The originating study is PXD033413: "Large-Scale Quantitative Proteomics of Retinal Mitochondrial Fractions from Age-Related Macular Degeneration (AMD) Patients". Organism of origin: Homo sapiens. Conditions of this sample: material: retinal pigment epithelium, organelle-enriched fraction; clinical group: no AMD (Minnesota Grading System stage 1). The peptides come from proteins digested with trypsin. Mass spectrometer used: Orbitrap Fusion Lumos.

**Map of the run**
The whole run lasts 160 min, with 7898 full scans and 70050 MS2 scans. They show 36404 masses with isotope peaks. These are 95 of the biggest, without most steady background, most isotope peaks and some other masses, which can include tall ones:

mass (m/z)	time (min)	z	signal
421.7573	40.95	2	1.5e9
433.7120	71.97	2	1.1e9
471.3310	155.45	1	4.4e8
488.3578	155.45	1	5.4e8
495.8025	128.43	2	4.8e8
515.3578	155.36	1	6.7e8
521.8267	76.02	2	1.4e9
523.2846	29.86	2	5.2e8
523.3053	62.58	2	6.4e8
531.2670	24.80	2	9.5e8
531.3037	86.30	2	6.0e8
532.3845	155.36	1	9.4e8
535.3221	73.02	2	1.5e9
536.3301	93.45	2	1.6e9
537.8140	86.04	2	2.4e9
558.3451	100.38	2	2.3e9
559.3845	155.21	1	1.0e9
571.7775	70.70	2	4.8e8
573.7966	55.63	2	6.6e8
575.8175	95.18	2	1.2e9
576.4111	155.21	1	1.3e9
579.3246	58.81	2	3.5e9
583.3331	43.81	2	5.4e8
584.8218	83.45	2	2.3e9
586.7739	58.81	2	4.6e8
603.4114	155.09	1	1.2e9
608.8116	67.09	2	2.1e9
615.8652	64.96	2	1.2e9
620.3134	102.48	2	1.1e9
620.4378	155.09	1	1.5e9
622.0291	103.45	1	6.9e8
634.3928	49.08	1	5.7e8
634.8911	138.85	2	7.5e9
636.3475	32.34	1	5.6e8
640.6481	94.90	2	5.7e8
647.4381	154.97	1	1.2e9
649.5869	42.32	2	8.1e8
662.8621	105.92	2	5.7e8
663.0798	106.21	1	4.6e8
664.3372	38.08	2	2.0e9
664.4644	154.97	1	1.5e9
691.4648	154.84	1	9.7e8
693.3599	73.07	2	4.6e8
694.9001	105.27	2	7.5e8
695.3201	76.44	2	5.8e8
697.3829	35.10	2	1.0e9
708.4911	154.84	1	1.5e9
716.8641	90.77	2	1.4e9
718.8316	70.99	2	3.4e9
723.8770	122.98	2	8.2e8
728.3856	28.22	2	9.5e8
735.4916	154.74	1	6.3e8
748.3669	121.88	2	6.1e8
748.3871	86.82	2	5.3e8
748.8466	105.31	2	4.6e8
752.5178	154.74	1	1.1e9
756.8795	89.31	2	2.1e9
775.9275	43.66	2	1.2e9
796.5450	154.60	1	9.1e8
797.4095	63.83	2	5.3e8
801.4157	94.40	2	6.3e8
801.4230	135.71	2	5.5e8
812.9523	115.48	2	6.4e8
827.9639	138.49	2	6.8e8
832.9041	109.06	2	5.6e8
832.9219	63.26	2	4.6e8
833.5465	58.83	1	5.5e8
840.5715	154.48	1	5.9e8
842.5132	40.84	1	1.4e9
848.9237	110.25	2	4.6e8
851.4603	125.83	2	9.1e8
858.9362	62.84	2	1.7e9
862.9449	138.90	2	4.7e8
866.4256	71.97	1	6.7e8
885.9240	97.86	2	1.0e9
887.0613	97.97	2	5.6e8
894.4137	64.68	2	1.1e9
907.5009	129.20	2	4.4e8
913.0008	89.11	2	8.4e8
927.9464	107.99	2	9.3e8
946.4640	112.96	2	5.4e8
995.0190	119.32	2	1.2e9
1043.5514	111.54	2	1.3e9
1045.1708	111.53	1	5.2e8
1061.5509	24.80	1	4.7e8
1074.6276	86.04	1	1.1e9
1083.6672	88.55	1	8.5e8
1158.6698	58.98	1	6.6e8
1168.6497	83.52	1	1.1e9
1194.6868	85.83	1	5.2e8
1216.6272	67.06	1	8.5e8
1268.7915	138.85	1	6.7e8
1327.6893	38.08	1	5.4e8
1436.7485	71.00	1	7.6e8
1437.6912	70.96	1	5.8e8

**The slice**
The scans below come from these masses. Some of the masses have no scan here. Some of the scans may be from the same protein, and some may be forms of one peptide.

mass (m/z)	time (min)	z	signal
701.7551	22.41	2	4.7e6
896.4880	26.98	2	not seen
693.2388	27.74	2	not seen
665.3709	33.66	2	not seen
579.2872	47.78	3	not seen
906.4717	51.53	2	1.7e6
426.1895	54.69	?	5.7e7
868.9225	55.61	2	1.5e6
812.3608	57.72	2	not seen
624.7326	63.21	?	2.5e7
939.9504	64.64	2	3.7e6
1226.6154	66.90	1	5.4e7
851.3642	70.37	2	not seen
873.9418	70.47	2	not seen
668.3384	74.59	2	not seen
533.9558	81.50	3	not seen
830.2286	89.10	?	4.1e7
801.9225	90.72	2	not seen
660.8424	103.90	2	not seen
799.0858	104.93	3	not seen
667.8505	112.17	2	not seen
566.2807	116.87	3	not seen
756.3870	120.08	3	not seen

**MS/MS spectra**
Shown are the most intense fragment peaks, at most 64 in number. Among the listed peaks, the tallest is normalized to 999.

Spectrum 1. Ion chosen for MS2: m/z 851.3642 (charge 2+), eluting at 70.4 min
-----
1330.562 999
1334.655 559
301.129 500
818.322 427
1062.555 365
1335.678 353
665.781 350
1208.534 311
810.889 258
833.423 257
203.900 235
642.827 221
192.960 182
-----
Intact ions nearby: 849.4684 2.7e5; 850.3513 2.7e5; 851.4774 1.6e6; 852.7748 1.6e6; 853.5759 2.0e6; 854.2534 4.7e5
Labelled peaks: 818.322 [y6], 1330.562 [y12], 665.781 [y12 2+], 301.129 [b2]
Likeliest peptide: NWAPGGGPFPC(cam)PEC(cam)R
Certainty: toss-up

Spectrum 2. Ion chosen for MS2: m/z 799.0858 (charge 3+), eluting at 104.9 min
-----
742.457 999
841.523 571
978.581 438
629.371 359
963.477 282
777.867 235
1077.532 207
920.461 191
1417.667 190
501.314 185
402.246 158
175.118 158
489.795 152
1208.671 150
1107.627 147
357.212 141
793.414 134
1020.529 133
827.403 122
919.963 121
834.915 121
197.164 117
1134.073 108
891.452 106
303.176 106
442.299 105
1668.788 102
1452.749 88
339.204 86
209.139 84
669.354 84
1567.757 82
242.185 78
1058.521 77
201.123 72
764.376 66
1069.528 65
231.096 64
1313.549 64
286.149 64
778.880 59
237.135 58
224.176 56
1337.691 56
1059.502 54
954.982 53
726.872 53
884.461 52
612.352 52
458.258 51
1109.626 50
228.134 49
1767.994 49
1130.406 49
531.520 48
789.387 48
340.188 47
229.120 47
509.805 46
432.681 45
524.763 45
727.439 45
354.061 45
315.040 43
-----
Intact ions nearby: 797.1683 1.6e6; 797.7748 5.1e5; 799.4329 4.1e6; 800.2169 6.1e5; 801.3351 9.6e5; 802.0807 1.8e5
Labelled peaks: 175.118 [y1], 303.176 [y2], 402.246 [y3], 501.314 [y4], 629.371 [y5], 742.457 [y6], 841.523 [y7], 978.581 [y8], 489.795 [y8 2+], 1107.627 [y9], 1208.671 [y10], 669.354 [y11 2+], 1452.749 [y12], 726.872 [y12 2+], 1567.757 [y13], 834.915 [y14 2+], 891.452 [y15 2+], 919.963 [y16 2+], 963.477 [y17 2+], 1077.532 [y19 2+], 1134.073 [y20 2+], 242.185 [b2], 357.212 [b3], 727.439 [b7], 1058.521 [b10], 1417.667 [b13], 777.867 [b14 2+], 827.403 [b15 2+], 286.149 [y2-NH3], 612.352 [y5-NH3], 224.176 [b2-H2O], 339.204 [b3-H2O], 340.188 [b3-NH3], 793.414 [precursor-NH3 3+], 201.123 [int LS], 209.139 [int HV-CO], 228.134 [int QV], 231.096 [int ET], 237.135 [int HV], 920.461 [y16 2+ M+1]
Likeliest peptide: KLDLSGLTDDETEHVLQVVQR
Certainty: near certain

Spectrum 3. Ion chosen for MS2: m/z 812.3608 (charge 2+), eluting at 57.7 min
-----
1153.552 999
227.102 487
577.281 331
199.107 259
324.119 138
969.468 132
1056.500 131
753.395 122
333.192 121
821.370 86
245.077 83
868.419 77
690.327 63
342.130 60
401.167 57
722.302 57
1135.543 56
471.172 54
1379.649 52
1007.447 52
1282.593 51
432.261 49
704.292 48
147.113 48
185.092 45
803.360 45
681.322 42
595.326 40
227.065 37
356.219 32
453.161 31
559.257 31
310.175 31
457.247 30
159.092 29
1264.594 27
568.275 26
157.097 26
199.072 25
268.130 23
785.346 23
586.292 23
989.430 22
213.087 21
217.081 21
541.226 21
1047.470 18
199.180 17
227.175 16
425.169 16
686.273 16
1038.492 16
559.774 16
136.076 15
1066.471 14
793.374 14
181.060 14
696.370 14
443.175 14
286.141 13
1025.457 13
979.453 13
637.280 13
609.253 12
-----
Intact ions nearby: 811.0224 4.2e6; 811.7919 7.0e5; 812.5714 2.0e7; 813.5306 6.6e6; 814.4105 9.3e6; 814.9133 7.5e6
Labelled peaks: 147.113 [y1], 333.192 [y2], 432.261 [y3], 595.326 [y4], 696.370 [y5], 753.395 [y6], 868.419 [y7], 969.468 [y8], 1056.500 [y9], 1153.552 [y10], 577.281 [y10 2+], 1282.593 [y11], 1379.649 [y12], 690.327 [y12 2+], 245.077 [b2], 342.130 [b3], 471.172 [b4], 1038.492 [y9-H2O], 1135.543 [y10-H2O], 568.275 [y10-H2O 2+], 1264.594 [y11-H2O], 681.322 [y12-H2O 2+], 227.065 [b2-H2O], 324.119 [b3-H2O], 453.161 [b4-H2O], 217.081 [a2], 443.175 [a4], 803.360 [precursor-H2O 2+], 157.097 [int PS-CO], 185.092 [int PS], 199.107 [int PE-CO], 213.087 [int DP], 227.102 [int PE], 268.130 [int PST-H2O], 286.141 [int PST], 401.167 [int PSTD], 136.076 [imm. Y], 159.092 [imm. W]
Likeliest peptide: EDPEPSTDGTYVWK
Certainty: near certain

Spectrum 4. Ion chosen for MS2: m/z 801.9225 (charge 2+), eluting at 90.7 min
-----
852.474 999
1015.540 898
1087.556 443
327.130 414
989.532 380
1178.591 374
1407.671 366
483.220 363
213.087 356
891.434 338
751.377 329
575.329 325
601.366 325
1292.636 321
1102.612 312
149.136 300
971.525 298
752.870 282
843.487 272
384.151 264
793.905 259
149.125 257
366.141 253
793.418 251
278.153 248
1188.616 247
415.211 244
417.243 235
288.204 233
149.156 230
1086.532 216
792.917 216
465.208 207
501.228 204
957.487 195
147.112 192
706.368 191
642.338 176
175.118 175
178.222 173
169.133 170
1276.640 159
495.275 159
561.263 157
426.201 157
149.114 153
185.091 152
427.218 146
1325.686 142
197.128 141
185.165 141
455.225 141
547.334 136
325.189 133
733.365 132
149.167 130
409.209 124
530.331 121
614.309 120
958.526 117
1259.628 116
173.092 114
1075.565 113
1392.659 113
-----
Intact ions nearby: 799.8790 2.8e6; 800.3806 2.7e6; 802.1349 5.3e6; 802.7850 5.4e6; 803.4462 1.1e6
Labelled peaks: 147.112 [y1], 278.153 [y2], 415.211 [y3], 642.338 [y5], 852.474 [y7], 989.532 [y8], 495.275 [y8 2+], 1102.612 [y9], 501.228 [b6], 614.309 [b7], 751.377 [b8], 1075.565 [b11], 1188.616 [b12], 1325.686 [b13], 384.151 [b5-H2O], 483.220 [b6-H2O], 733.365 [b8-H2O], 173.092 [a2], 792.917 [precursor-H2O 2+], 793.418 [precursor-NH3 2+], 575.329 [int PLNLH], 706.368 [int PLNLHM]
Likeliest peptide: EAGGSVIHPLNLHMK
Certainty: near certain

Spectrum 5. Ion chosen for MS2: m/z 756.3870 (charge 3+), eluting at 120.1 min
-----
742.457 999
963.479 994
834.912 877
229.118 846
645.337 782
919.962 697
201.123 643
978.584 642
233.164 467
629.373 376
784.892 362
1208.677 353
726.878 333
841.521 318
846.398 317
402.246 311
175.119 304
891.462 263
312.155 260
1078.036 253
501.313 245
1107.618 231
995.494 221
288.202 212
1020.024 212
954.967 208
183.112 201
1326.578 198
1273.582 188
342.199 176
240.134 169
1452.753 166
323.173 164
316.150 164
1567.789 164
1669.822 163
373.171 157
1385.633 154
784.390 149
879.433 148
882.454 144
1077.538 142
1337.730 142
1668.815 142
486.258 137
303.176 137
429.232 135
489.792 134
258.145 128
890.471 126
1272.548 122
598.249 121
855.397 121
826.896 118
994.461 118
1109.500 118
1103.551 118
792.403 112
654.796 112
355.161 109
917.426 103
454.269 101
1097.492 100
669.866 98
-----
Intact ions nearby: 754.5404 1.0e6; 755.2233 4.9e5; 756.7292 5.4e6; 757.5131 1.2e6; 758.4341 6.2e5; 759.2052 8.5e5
Relative to scan 2, the neutral mass is about 128.10 Da lighter. Shared peaks include scan 2's y12, y12 2+, y13, y14 2+, y15 2+, y16 2+, y17 2+ and y19 2+. Moved by the same mass: that scan's b3 to 229.118 (b2 here).
Labelled peaks: 175.119 [y1], 303.176 [y2], 402.246 [y3], 501.313 [y4], 629.373 [y5], 742.457 [y6], 841.521 [y7], 978.584 [y8], 489.792 [y8 2+], 1107.618 [y9], 1208.677 [y10], 1337.730 [y11], 1452.753 [y12], 726.878 [y12 2+], 1567.789 [y13], 784.390 [y13 2+], 1668.815 [y14], 834.912 [y14 2+], 891.462 [y15 2+], 919.962 [y16 2+], 963.479 [y17 2+], 1020.024 [y18 2+], 1077.538 [y19 2+], 229.118 [b2], 342.199 [b3], 429.232 [b4], 486.258 [b5], 882.454 [y15-H2O 2+], 954.967 [y17-NH3 2+], 201.123 [a2], 240.134 [int LSG-H2O], 258.145 [int LSG], 316.150 [int DLS], 373.171 [int DLSG], 1078.036 [y19 2+ M+1], 1669.822 [y14 M+1]
Likeliest peptide: LDLSGLTDDETEHVLQVVQR
Certainty: near certain

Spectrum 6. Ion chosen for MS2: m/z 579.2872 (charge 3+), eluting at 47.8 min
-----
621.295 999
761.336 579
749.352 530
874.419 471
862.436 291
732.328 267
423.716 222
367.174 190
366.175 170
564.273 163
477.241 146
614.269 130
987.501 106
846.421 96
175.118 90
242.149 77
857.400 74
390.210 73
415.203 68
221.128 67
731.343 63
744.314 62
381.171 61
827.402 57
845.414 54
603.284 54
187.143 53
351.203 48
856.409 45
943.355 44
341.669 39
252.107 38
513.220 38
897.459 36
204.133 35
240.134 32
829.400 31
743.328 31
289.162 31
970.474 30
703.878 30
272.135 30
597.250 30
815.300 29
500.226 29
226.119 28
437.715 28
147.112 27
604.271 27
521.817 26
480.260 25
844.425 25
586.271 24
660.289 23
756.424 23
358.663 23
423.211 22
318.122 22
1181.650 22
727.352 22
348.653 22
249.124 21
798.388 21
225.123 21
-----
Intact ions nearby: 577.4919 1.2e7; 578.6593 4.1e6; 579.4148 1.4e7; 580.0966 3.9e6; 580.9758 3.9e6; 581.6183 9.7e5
Labelled peaks: 175.118 [y1], 289.162 [y2], 390.210 [y3], 477.241 [y4], 564.273 [y5], 621.295 [y6], 749.352 [y7], 862.436 [y8], 249.124 [b2], 500.226 [b4], 614.269 [b5], 761.336 [b6], 381.171 [b6 2+], 874.419 [b7], 437.715 [b7 2+], 987.501 [b8], 272.135 [y2-NH3], 603.284 [y6-H2O], 604.271 [y6-NH3], 731.343 [y7-H2O], 732.328 [y7-NH3], 366.175 [y7-H2O 2+], 844.425 [y8-H2O], 845.414 [y8-NH3], 423.211 [y8-NH3 2+], 743.328 [b6-H2O], 744.314 [b6-NH3], 856.409 [b7-H2O], 857.400 [b7-NH3], 970.474 [b8-NH3], 221.128 [a2], 586.271 [a5], 846.421 [a7], 242.149 [int LQ], 252.107 [int NH], 513.220 [int FNHN]
Likeliest peptide: TFNHNFILQGSSTNR
Certainty: near certain

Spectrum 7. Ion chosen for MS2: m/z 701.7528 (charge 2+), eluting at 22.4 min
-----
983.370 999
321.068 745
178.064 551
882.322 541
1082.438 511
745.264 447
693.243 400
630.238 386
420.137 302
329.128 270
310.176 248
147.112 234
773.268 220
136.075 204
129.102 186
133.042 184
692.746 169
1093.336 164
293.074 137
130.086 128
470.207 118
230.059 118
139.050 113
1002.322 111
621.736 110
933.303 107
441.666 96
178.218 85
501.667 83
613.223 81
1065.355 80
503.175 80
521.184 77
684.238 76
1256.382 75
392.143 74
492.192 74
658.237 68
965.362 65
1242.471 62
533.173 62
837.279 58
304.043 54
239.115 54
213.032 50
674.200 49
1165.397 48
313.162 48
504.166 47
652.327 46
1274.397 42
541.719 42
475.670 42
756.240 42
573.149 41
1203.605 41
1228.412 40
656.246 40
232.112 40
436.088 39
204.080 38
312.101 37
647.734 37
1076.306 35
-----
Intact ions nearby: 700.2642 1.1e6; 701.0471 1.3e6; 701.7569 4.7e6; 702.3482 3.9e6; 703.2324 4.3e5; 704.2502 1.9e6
Labelled peaks: 147.112 [y1], 310.176 [y2], 470.207 [y3], 630.238 [y4], 745.264 [y5], 882.322 [y6], 441.666 [y6 2+], 983.370 [y7], 492.192 [y7 2+], 1082.438 [y8], 541.719 [y8 2+], 1242.471 [y9], 621.736 [y9 2+], 321.068 [b2], 420.137 [b3], 521.184 [b4], 658.237 [b5], 773.268 [b6], 933.303 [b7], 1093.336 [b8], 1256.382 [b9], 129.102 [y1-H2O], 130.086 [y1-NH3], 965.362 [y7-H2O], 503.175 [b4-H2O], 133.042 [a1], 293.074 [a2], 392.143 [a3], 692.746 [precursor-H2O 2+], 693.243 [precursor-NH3 2+], 239.115 [int TH], 136.075 [imm. Y]
Likeliest peptide: C(cam)C(cam)VTHDC(cam)C(cam)YK
Certainty: near certain

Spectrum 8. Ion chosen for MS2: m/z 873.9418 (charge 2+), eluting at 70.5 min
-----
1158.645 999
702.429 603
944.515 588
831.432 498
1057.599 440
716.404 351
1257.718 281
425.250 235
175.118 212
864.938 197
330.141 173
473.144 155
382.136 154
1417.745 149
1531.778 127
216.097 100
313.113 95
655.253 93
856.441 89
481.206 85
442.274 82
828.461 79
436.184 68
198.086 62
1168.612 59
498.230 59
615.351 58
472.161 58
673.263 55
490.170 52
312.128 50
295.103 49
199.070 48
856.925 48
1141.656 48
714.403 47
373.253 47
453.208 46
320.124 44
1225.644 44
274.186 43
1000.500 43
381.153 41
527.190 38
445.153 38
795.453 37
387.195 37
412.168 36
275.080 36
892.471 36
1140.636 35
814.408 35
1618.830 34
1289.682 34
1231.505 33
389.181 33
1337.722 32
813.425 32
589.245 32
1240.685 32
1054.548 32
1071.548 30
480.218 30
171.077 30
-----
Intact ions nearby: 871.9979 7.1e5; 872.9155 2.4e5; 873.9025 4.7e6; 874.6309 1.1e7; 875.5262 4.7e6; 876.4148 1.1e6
Labelled peaks: 175.118 [y1], 274.186 [y2], 373.253 [y3], 615.351 [y5], 716.404 [y6], 831.432 [y7], 944.515 [y8], 1057.599 [y9], 1158.645 [y10], 1257.718 [y11], 1417.745 [y12], 1531.778 [y13], 1618.830 [y14], 216.097 [b2], 330.141 [b3], 490.170 [b4], 589.245 [b5], 813.425 [y7-H2O], 814.408 [y7-NH3], 1140.636 [y10-H2O], 1240.685 [y11-NH3], 198.086 [b2-H2O], 199.070 [b2-NH3], 312.128 [b3-H2O], 313.113 [b3-NH3], 472.161 [b4-H2O], 473.144 [b4-NH3], 673.263 [b6-NH3], 864.938 [precursor-H2O 2+], 275.080 [int NC(cam)]
Likeliest peptide: QSNC(cam)VTLLDTNQVVR
Certainty: near certain

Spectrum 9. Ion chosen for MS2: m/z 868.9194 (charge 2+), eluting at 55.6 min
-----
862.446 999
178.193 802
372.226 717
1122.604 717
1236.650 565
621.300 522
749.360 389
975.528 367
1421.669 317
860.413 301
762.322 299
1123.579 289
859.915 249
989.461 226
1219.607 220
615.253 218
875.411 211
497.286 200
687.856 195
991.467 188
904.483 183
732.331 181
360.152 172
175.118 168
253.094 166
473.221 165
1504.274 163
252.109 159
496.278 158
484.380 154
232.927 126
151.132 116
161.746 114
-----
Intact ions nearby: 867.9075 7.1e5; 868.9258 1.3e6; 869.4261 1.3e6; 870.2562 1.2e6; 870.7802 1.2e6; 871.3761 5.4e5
Compared with scan 6, the neutral mass is about 0.98 Da heavier. Shared peaks include scan 6's y1, y6, y7 and y8. Moved by the same mass: scan 6's b5 to 615.253, b6 to 762.322, b7 to 875.411.
Labelled peaks: 175.118 [y1], 621.300 [y6], 749.360 [y7], 862.446 [y8], 975.528 [y9], 1122.604 [y10], 1236.650 [y11], 615.253 [b5], 762.322 [b6], 875.411 [b7], 732.331 [y7-NH3], 1219.607 [y11-NH3], 859.915 [precursor-H2O 2+], 860.413 [precursor-NH3 2+], 252.109 [int HN], 253.094 [int N(deam)H], 360.152 [int QGSS]
Likeliest peptide: TFN(deam)HNFILQGSSTNR
Certainty: likely

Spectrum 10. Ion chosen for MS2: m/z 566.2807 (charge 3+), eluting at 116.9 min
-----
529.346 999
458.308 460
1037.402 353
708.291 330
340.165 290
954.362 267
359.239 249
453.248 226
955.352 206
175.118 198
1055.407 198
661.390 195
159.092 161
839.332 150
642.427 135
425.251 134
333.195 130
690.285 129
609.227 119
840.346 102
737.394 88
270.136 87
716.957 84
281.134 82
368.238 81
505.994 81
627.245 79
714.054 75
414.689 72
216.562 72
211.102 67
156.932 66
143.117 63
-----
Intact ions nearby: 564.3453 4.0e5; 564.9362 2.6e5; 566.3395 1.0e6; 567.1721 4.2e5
Labelled peaks: 175.118 [y1], 359.239 [y3], 458.308 [y4], 529.346 [y5], 642.427 [y6], 609.227 [b6], 708.291 [b7], 839.332 [b8], 954.362 [b9], 1055.407 [b10], 690.285 [b7-H2O], 1037.402 [b10-H2O]
Likeliest peptide: (pyro)-QSEGHSVMDTLAVALR
Certainty: near certain

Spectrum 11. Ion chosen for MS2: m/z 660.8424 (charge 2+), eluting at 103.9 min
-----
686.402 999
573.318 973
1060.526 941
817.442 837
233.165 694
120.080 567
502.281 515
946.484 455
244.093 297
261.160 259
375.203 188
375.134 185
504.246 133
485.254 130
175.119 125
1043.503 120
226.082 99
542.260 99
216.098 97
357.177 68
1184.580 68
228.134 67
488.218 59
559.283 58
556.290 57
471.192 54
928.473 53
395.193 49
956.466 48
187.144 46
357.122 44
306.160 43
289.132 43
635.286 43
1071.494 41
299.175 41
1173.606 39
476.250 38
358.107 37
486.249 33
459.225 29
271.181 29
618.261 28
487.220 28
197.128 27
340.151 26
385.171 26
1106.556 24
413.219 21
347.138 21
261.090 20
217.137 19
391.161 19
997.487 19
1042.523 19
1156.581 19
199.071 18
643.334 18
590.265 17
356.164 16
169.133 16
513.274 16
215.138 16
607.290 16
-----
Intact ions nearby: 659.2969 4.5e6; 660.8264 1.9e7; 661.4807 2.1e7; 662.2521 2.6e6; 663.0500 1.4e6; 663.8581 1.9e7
Labelled peaks: 175.119 [y1], 306.160 [y2], 502.281 [y4], 573.318 [y5], 686.402 [y6], 817.442 [y7], 946.484 [y8], 1060.526 [y9], 1173.606 [y10], 261.160 [b2], 375.203 [b3], 504.246 [b4], 635.286 [b5], 289.132 [y2-NH3], 485.254 [y4-NH3], 556.290 [y5-NH3], 928.473 [y8-H2O], 1042.523 [y9-H2O], 1043.503 [y9-NH3], 1156.581 [y10-NH3], 487.220 [b4-NH3], 618.261 [b5-NH3], 233.165 [a2], 476.250 [a4], 607.290 [a5], 169.133 [int PV-CO], 197.128 [int PV], 216.098 [int NE-CO], 226.082 [int NE-H2O], 228.134 [int LN], 244.093 [int NE], 261.090 [int EM], 357.122 [int NEM-H2O], 357.177 [int LNE], 375.134 [int NEM], 413.219 [int MIAP], 488.218 [int LNEM], 120.080 [imm. F]
Likeliest peptide: FLNEMIAPVMR
Certainty: near certain

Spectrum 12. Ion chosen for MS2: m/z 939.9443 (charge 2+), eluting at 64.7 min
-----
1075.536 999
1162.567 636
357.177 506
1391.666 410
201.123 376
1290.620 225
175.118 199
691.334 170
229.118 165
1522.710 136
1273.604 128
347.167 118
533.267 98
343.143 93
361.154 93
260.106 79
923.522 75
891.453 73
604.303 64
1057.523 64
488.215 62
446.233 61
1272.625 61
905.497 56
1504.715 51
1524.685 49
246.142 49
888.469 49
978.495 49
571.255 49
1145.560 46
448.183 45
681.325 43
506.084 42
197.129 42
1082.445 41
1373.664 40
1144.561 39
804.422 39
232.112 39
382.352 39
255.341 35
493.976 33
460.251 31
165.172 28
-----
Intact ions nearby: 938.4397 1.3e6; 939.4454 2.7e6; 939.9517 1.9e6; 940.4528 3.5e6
Labelled peaks: -
Likeliest peptide: unidentified

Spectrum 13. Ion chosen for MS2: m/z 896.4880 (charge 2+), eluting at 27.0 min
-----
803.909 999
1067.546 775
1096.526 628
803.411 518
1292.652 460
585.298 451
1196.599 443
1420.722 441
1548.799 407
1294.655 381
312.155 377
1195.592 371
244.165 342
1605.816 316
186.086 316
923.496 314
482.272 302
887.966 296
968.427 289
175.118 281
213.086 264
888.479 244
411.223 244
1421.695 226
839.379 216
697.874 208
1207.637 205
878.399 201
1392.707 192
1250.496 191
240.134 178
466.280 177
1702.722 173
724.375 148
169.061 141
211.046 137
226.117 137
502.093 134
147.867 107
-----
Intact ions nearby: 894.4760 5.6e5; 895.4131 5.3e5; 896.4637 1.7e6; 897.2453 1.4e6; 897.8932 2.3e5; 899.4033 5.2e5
Labelled peaks: 244.165 [y2], 585.298 [b5], 923.496 [b8], 1067.546 [b10], 1292.652 [b12], 1420.722 [b13], 1548.799 [b14], 887.966 [precursor-NH3 2+], 482.272 [int PQQK]
Likeliest peptide: RGELEPQLGSPQQKPK
Certainty: very likely
Apparently also in the isolation window: GQPDVVVKEDEEYKR, charge 2, m/z 895.95; its peaks: 175.118 [y1], 186.086 [b2], 968.427 [y7], 1096.526 [y8], 1195.592 [y9], 1294.655 [y10], 1605.816 [y13]

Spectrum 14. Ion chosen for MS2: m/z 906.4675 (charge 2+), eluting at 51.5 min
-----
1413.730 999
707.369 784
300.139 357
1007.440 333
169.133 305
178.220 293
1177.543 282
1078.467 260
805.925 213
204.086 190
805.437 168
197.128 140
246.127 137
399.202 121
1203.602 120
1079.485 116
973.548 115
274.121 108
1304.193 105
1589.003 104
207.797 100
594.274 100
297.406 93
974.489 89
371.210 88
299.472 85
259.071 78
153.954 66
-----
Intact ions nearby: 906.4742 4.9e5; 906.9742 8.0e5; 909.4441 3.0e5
Labelled peaks: 973.548 [y9], 1203.602 [y11], 1413.730 [y13], 707.369 [y13 2+], 805.437 [y15 2+], 300.139 [b3], 399.202 [b4], 371.210 [a4], 169.133 [int PV-CO], 197.128 [int PV]
Likeliest peptide: MAPVPLDDSNRPASLTK
Certainty: very likely

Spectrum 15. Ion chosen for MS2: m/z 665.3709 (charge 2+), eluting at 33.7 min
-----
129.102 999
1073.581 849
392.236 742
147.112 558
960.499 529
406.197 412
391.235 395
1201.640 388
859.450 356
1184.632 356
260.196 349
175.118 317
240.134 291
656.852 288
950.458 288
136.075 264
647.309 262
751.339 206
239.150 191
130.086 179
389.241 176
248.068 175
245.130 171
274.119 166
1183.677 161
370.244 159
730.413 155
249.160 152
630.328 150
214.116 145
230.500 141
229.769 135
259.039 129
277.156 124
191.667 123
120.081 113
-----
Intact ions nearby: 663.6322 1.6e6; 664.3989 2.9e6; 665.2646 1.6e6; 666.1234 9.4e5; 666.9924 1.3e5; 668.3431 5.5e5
Labelled peaks: 147.112 [y1], 730.413 [y6], 859.450 [y7], 960.499 [y8], 1073.581 [y9], 1201.640 [y10], 370.244 [b3], 129.102 [y1-H2O], 130.086 [y1-NH3], 239.150 [b2-H2O], 240.134 [b2-NH3], 656.852 [precursor-NH3 2+], 214.116 [int NV]
Likeliest peptide: KQLTEELQNVK
Certainty: near certain

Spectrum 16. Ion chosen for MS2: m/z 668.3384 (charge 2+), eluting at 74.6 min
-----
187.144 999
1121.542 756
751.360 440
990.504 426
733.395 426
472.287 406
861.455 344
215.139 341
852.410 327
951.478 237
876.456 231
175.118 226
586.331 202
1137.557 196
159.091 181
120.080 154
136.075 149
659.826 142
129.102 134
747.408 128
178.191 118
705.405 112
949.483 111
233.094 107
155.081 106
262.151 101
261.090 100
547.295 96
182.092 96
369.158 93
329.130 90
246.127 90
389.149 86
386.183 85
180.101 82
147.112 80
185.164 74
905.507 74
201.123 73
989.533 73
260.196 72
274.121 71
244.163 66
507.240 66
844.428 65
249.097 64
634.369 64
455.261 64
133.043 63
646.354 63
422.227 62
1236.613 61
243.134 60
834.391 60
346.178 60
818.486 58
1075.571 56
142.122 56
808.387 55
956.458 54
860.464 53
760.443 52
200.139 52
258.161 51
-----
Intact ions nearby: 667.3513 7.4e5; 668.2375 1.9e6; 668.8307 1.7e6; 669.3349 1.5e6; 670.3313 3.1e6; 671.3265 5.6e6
Labelled peaks: 175.118 [y1], 472.287 [y4], 586.331 [y5], 733.395 [y6], 861.455 [y7], 990.504 [y8], 1121.542 [y9], 215.139 [b2], 346.178 [b3], 455.261 [y4-NH3], 844.428 [y7-NH3], 422.227 [y7-H2O 2+], 187.144 [a2], 659.826 [precursor-NH3 2+], 201.123 [int SL], 233.094 [int ME-CO], 261.090 [int ME], 389.149 [int MEQ], 120.080 [imm. F]
Likeliest peptide: TIMEQFNPSLR
Certainty: near certain

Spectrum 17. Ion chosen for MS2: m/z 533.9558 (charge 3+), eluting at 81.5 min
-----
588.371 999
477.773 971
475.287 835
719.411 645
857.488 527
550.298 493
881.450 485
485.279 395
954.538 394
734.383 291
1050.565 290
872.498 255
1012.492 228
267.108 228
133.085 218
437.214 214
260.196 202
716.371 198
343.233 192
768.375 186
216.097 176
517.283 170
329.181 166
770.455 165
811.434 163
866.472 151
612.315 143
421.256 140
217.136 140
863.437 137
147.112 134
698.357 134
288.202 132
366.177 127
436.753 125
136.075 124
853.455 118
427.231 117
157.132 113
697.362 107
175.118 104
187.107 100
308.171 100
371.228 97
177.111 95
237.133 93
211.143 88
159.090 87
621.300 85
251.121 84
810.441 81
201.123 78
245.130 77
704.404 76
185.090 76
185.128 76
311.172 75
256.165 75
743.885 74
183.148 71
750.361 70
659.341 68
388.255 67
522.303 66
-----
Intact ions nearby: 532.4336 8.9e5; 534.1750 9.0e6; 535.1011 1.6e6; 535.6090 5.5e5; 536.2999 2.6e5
Labelled peaks: 147.112 [y1], 260.196 [y2], 388.255 [y3], 475.287 [y4], 588.371 [y5], 719.411 [y6], 866.472 [y7], 1050.565 [y9], 743.885 [y13 2+], 185.128 [b2], 421.256 [b4], 550.298 [b5], 734.383 [b7], 881.450 [b8], 1012.492 [b9], 371.228 [y3-NH3], 716.371 [b7-H2O], 863.437 [b8-H2O], 157.132 [a2], 522.303 [a5], 853.455 [a8], 185.090 [int PS], 201.123 [int IS], 216.097 [int SQ], 217.136 [int MI-CO], 237.133 [int VH], 245.130 [int MI], 267.108 [int HE], 308.171 [int AVH], 311.172 [int ISQ-H2O], 329.181 [int ISQ], 366.177 [int VHE], 437.214 [int AVHE]
Likeliest peptide: IAVHEPSFMISQLK
Certainty: near certain
Apparently also in the isolation window: IPSWQIPVK, charge 2, m/z 534.31; its peaks: 211.143 [b2], 343.233 [y3], 612.315 [b5], 770.455 [y6], 857.488 [y7], 954.538 [y8]

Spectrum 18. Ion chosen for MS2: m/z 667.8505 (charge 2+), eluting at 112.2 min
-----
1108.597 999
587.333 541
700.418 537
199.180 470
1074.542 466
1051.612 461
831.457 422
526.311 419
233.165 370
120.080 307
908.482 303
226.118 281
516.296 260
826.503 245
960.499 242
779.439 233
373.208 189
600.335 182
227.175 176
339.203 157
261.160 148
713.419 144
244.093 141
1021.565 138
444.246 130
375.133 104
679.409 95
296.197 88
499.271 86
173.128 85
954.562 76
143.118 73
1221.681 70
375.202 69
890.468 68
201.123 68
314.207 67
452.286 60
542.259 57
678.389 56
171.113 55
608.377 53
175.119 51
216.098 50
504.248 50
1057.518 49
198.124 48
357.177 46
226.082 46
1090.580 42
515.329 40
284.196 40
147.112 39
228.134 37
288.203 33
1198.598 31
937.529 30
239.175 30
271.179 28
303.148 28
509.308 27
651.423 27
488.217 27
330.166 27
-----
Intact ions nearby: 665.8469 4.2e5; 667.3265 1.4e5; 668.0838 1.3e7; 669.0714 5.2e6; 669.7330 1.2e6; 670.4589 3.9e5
Labelled peaks: 516.296 [y4], 587.333 [y5], 700.418 [y6], 831.457 [y7], 960.499 [y8], 1074.542 [y9], 261.160 [b2], 375.202 [b3], 504.248 [b4], 303.148 [y2-NH3], 499.271 [y4-NH3], 1057.518 [y9-NH3], 233.165 [a2], 357.177 [int LNE], 375.133 [int NEM], 488.217 [int LNEM], 120.080 [imm. F]
Likeliest peptide: FLNEMIAPVMR(me)
Certainty: long shot

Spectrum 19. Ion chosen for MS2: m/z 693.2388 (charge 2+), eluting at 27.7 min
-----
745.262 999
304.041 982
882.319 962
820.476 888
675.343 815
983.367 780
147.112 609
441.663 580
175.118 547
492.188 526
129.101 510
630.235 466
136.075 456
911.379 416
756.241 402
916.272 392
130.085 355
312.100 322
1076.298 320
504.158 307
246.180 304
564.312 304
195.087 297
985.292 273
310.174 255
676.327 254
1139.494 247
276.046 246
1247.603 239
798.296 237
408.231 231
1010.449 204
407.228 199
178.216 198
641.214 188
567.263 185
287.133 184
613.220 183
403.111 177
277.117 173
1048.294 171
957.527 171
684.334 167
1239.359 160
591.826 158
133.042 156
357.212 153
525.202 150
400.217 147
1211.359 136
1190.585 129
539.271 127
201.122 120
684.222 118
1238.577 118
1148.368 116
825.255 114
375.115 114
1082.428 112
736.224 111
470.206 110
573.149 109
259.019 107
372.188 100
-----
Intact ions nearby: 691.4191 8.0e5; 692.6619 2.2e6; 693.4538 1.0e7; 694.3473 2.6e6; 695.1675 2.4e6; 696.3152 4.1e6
Against scan 7, this peptide measures about 17.03 Da lighter. The peaks in common include scan 7's y3, y4, y5, y6, y6 2+, y7, y7 2+ and y8. Moved by the same mass: that scan's b2 to 304.041, b3 to 403.111, b4 to 504.158, b5 to 641.214, b6 to 756.241.
Labelled peaks: 147.112 [y1], 310.174 [y2], 470.206 [y3], 630.235 [y4], 745.262 [y5], 882.319 [y6], 441.663 [y6 2+], 983.367 [y7], 492.188 [y7 2+], 1082.428 [y8], 304.041 [b2], 403.111 [b3], 504.158 [b4], 641.214 [b5], 756.241 [b6], 916.272 [b7], 1076.298 [b8], 1239.359 [b9], 129.101 [y1-H2O], 130.085 [y1-NH3], 276.046 [a2], 375.115 [a3], 613.220 [a5], 201.122 [int VT], 573.149 [int HDC(cam)C(cam)], 133.042 [imm. C(cam)], 136.075 [imm. Y]
Likeliest peptide: C(pyrocam)C(cam)VTHDC(cam)C(cam)YK
Certainty: very likely

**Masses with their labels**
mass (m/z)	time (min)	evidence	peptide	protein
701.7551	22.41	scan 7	C(cam)C(cam)VTHDC(cam)C(cam)YK	PLA2G2A
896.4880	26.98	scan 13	RGELEPQLGSPQQKPK	VWA8
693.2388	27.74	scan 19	C(pyrocam)C(cam)VTHDC(cam)C(cam)YK	PLA2G2A
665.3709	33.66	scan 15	KQLTEELQNVK	STXBP4
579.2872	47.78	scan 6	TFNHNFILQGSSTNR	MYRIP
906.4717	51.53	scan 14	MAPVPLDDSNRPASLTK	BCLAF1
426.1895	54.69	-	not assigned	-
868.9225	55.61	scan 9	TFN(deam)HNFILQGSSTNR (uncertain)	MYRIP, if the peptide is right
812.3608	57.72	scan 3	EDPEPSTDGTYVWK	PCYOX1
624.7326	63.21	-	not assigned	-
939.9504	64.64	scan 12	not assigned	-
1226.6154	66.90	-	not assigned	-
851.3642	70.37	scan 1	NWAPGGGPFPC(cam)PEC(cam)R (uncertain)	TRIM4, if the peptide is right
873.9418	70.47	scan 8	QSNC(cam)VTLLDTNQVVR	VWA8
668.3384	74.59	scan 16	TIMEQFNPSLR	BAIAP2
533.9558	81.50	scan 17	IAVHEPSFMISQLK	STIM2
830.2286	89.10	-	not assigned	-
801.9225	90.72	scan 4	EAGGSVIHPLNLHMK	PCYOX1
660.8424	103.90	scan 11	FLNEMIAPVMR	PCYOX1
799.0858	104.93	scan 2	KLDLSGLTDDETEHVLQVVQR	MYRIP
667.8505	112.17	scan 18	FLNEMIAPVMR(me) (only a guess)	PCYOX1, if the peptide is right
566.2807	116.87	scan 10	(pyro)-QSEGHSVMDTLAVALR	MYRIP
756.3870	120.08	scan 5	LDLSGLTDDETEHVLQVVQR	MYRIP

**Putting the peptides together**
- Scans 2, 5, 6 and 10: 4 peptides of Rab effector MyRIP (MYRIP, Q8NFW9). These scans cover residues 4-24, 181-196 and 823-837 of its 859 residues. Scan 9 may belong here too.
- Scans 3, 4 and 11: 3 peptides of Prenylcysteine oxidase 1 (PCYOX1, Q9UHG3). These scans cover residues 86-100, 212-222 and 393-406 of its 505 residues. Scan 18 may belong here too.
- Scans 8 and 13: 2 peptides of von Willebrand factor A domain-containing protein 8 (VWA8, A3KMH1). These scans cover residues 1413-1427 and 1698-1713 of its 1905 residues.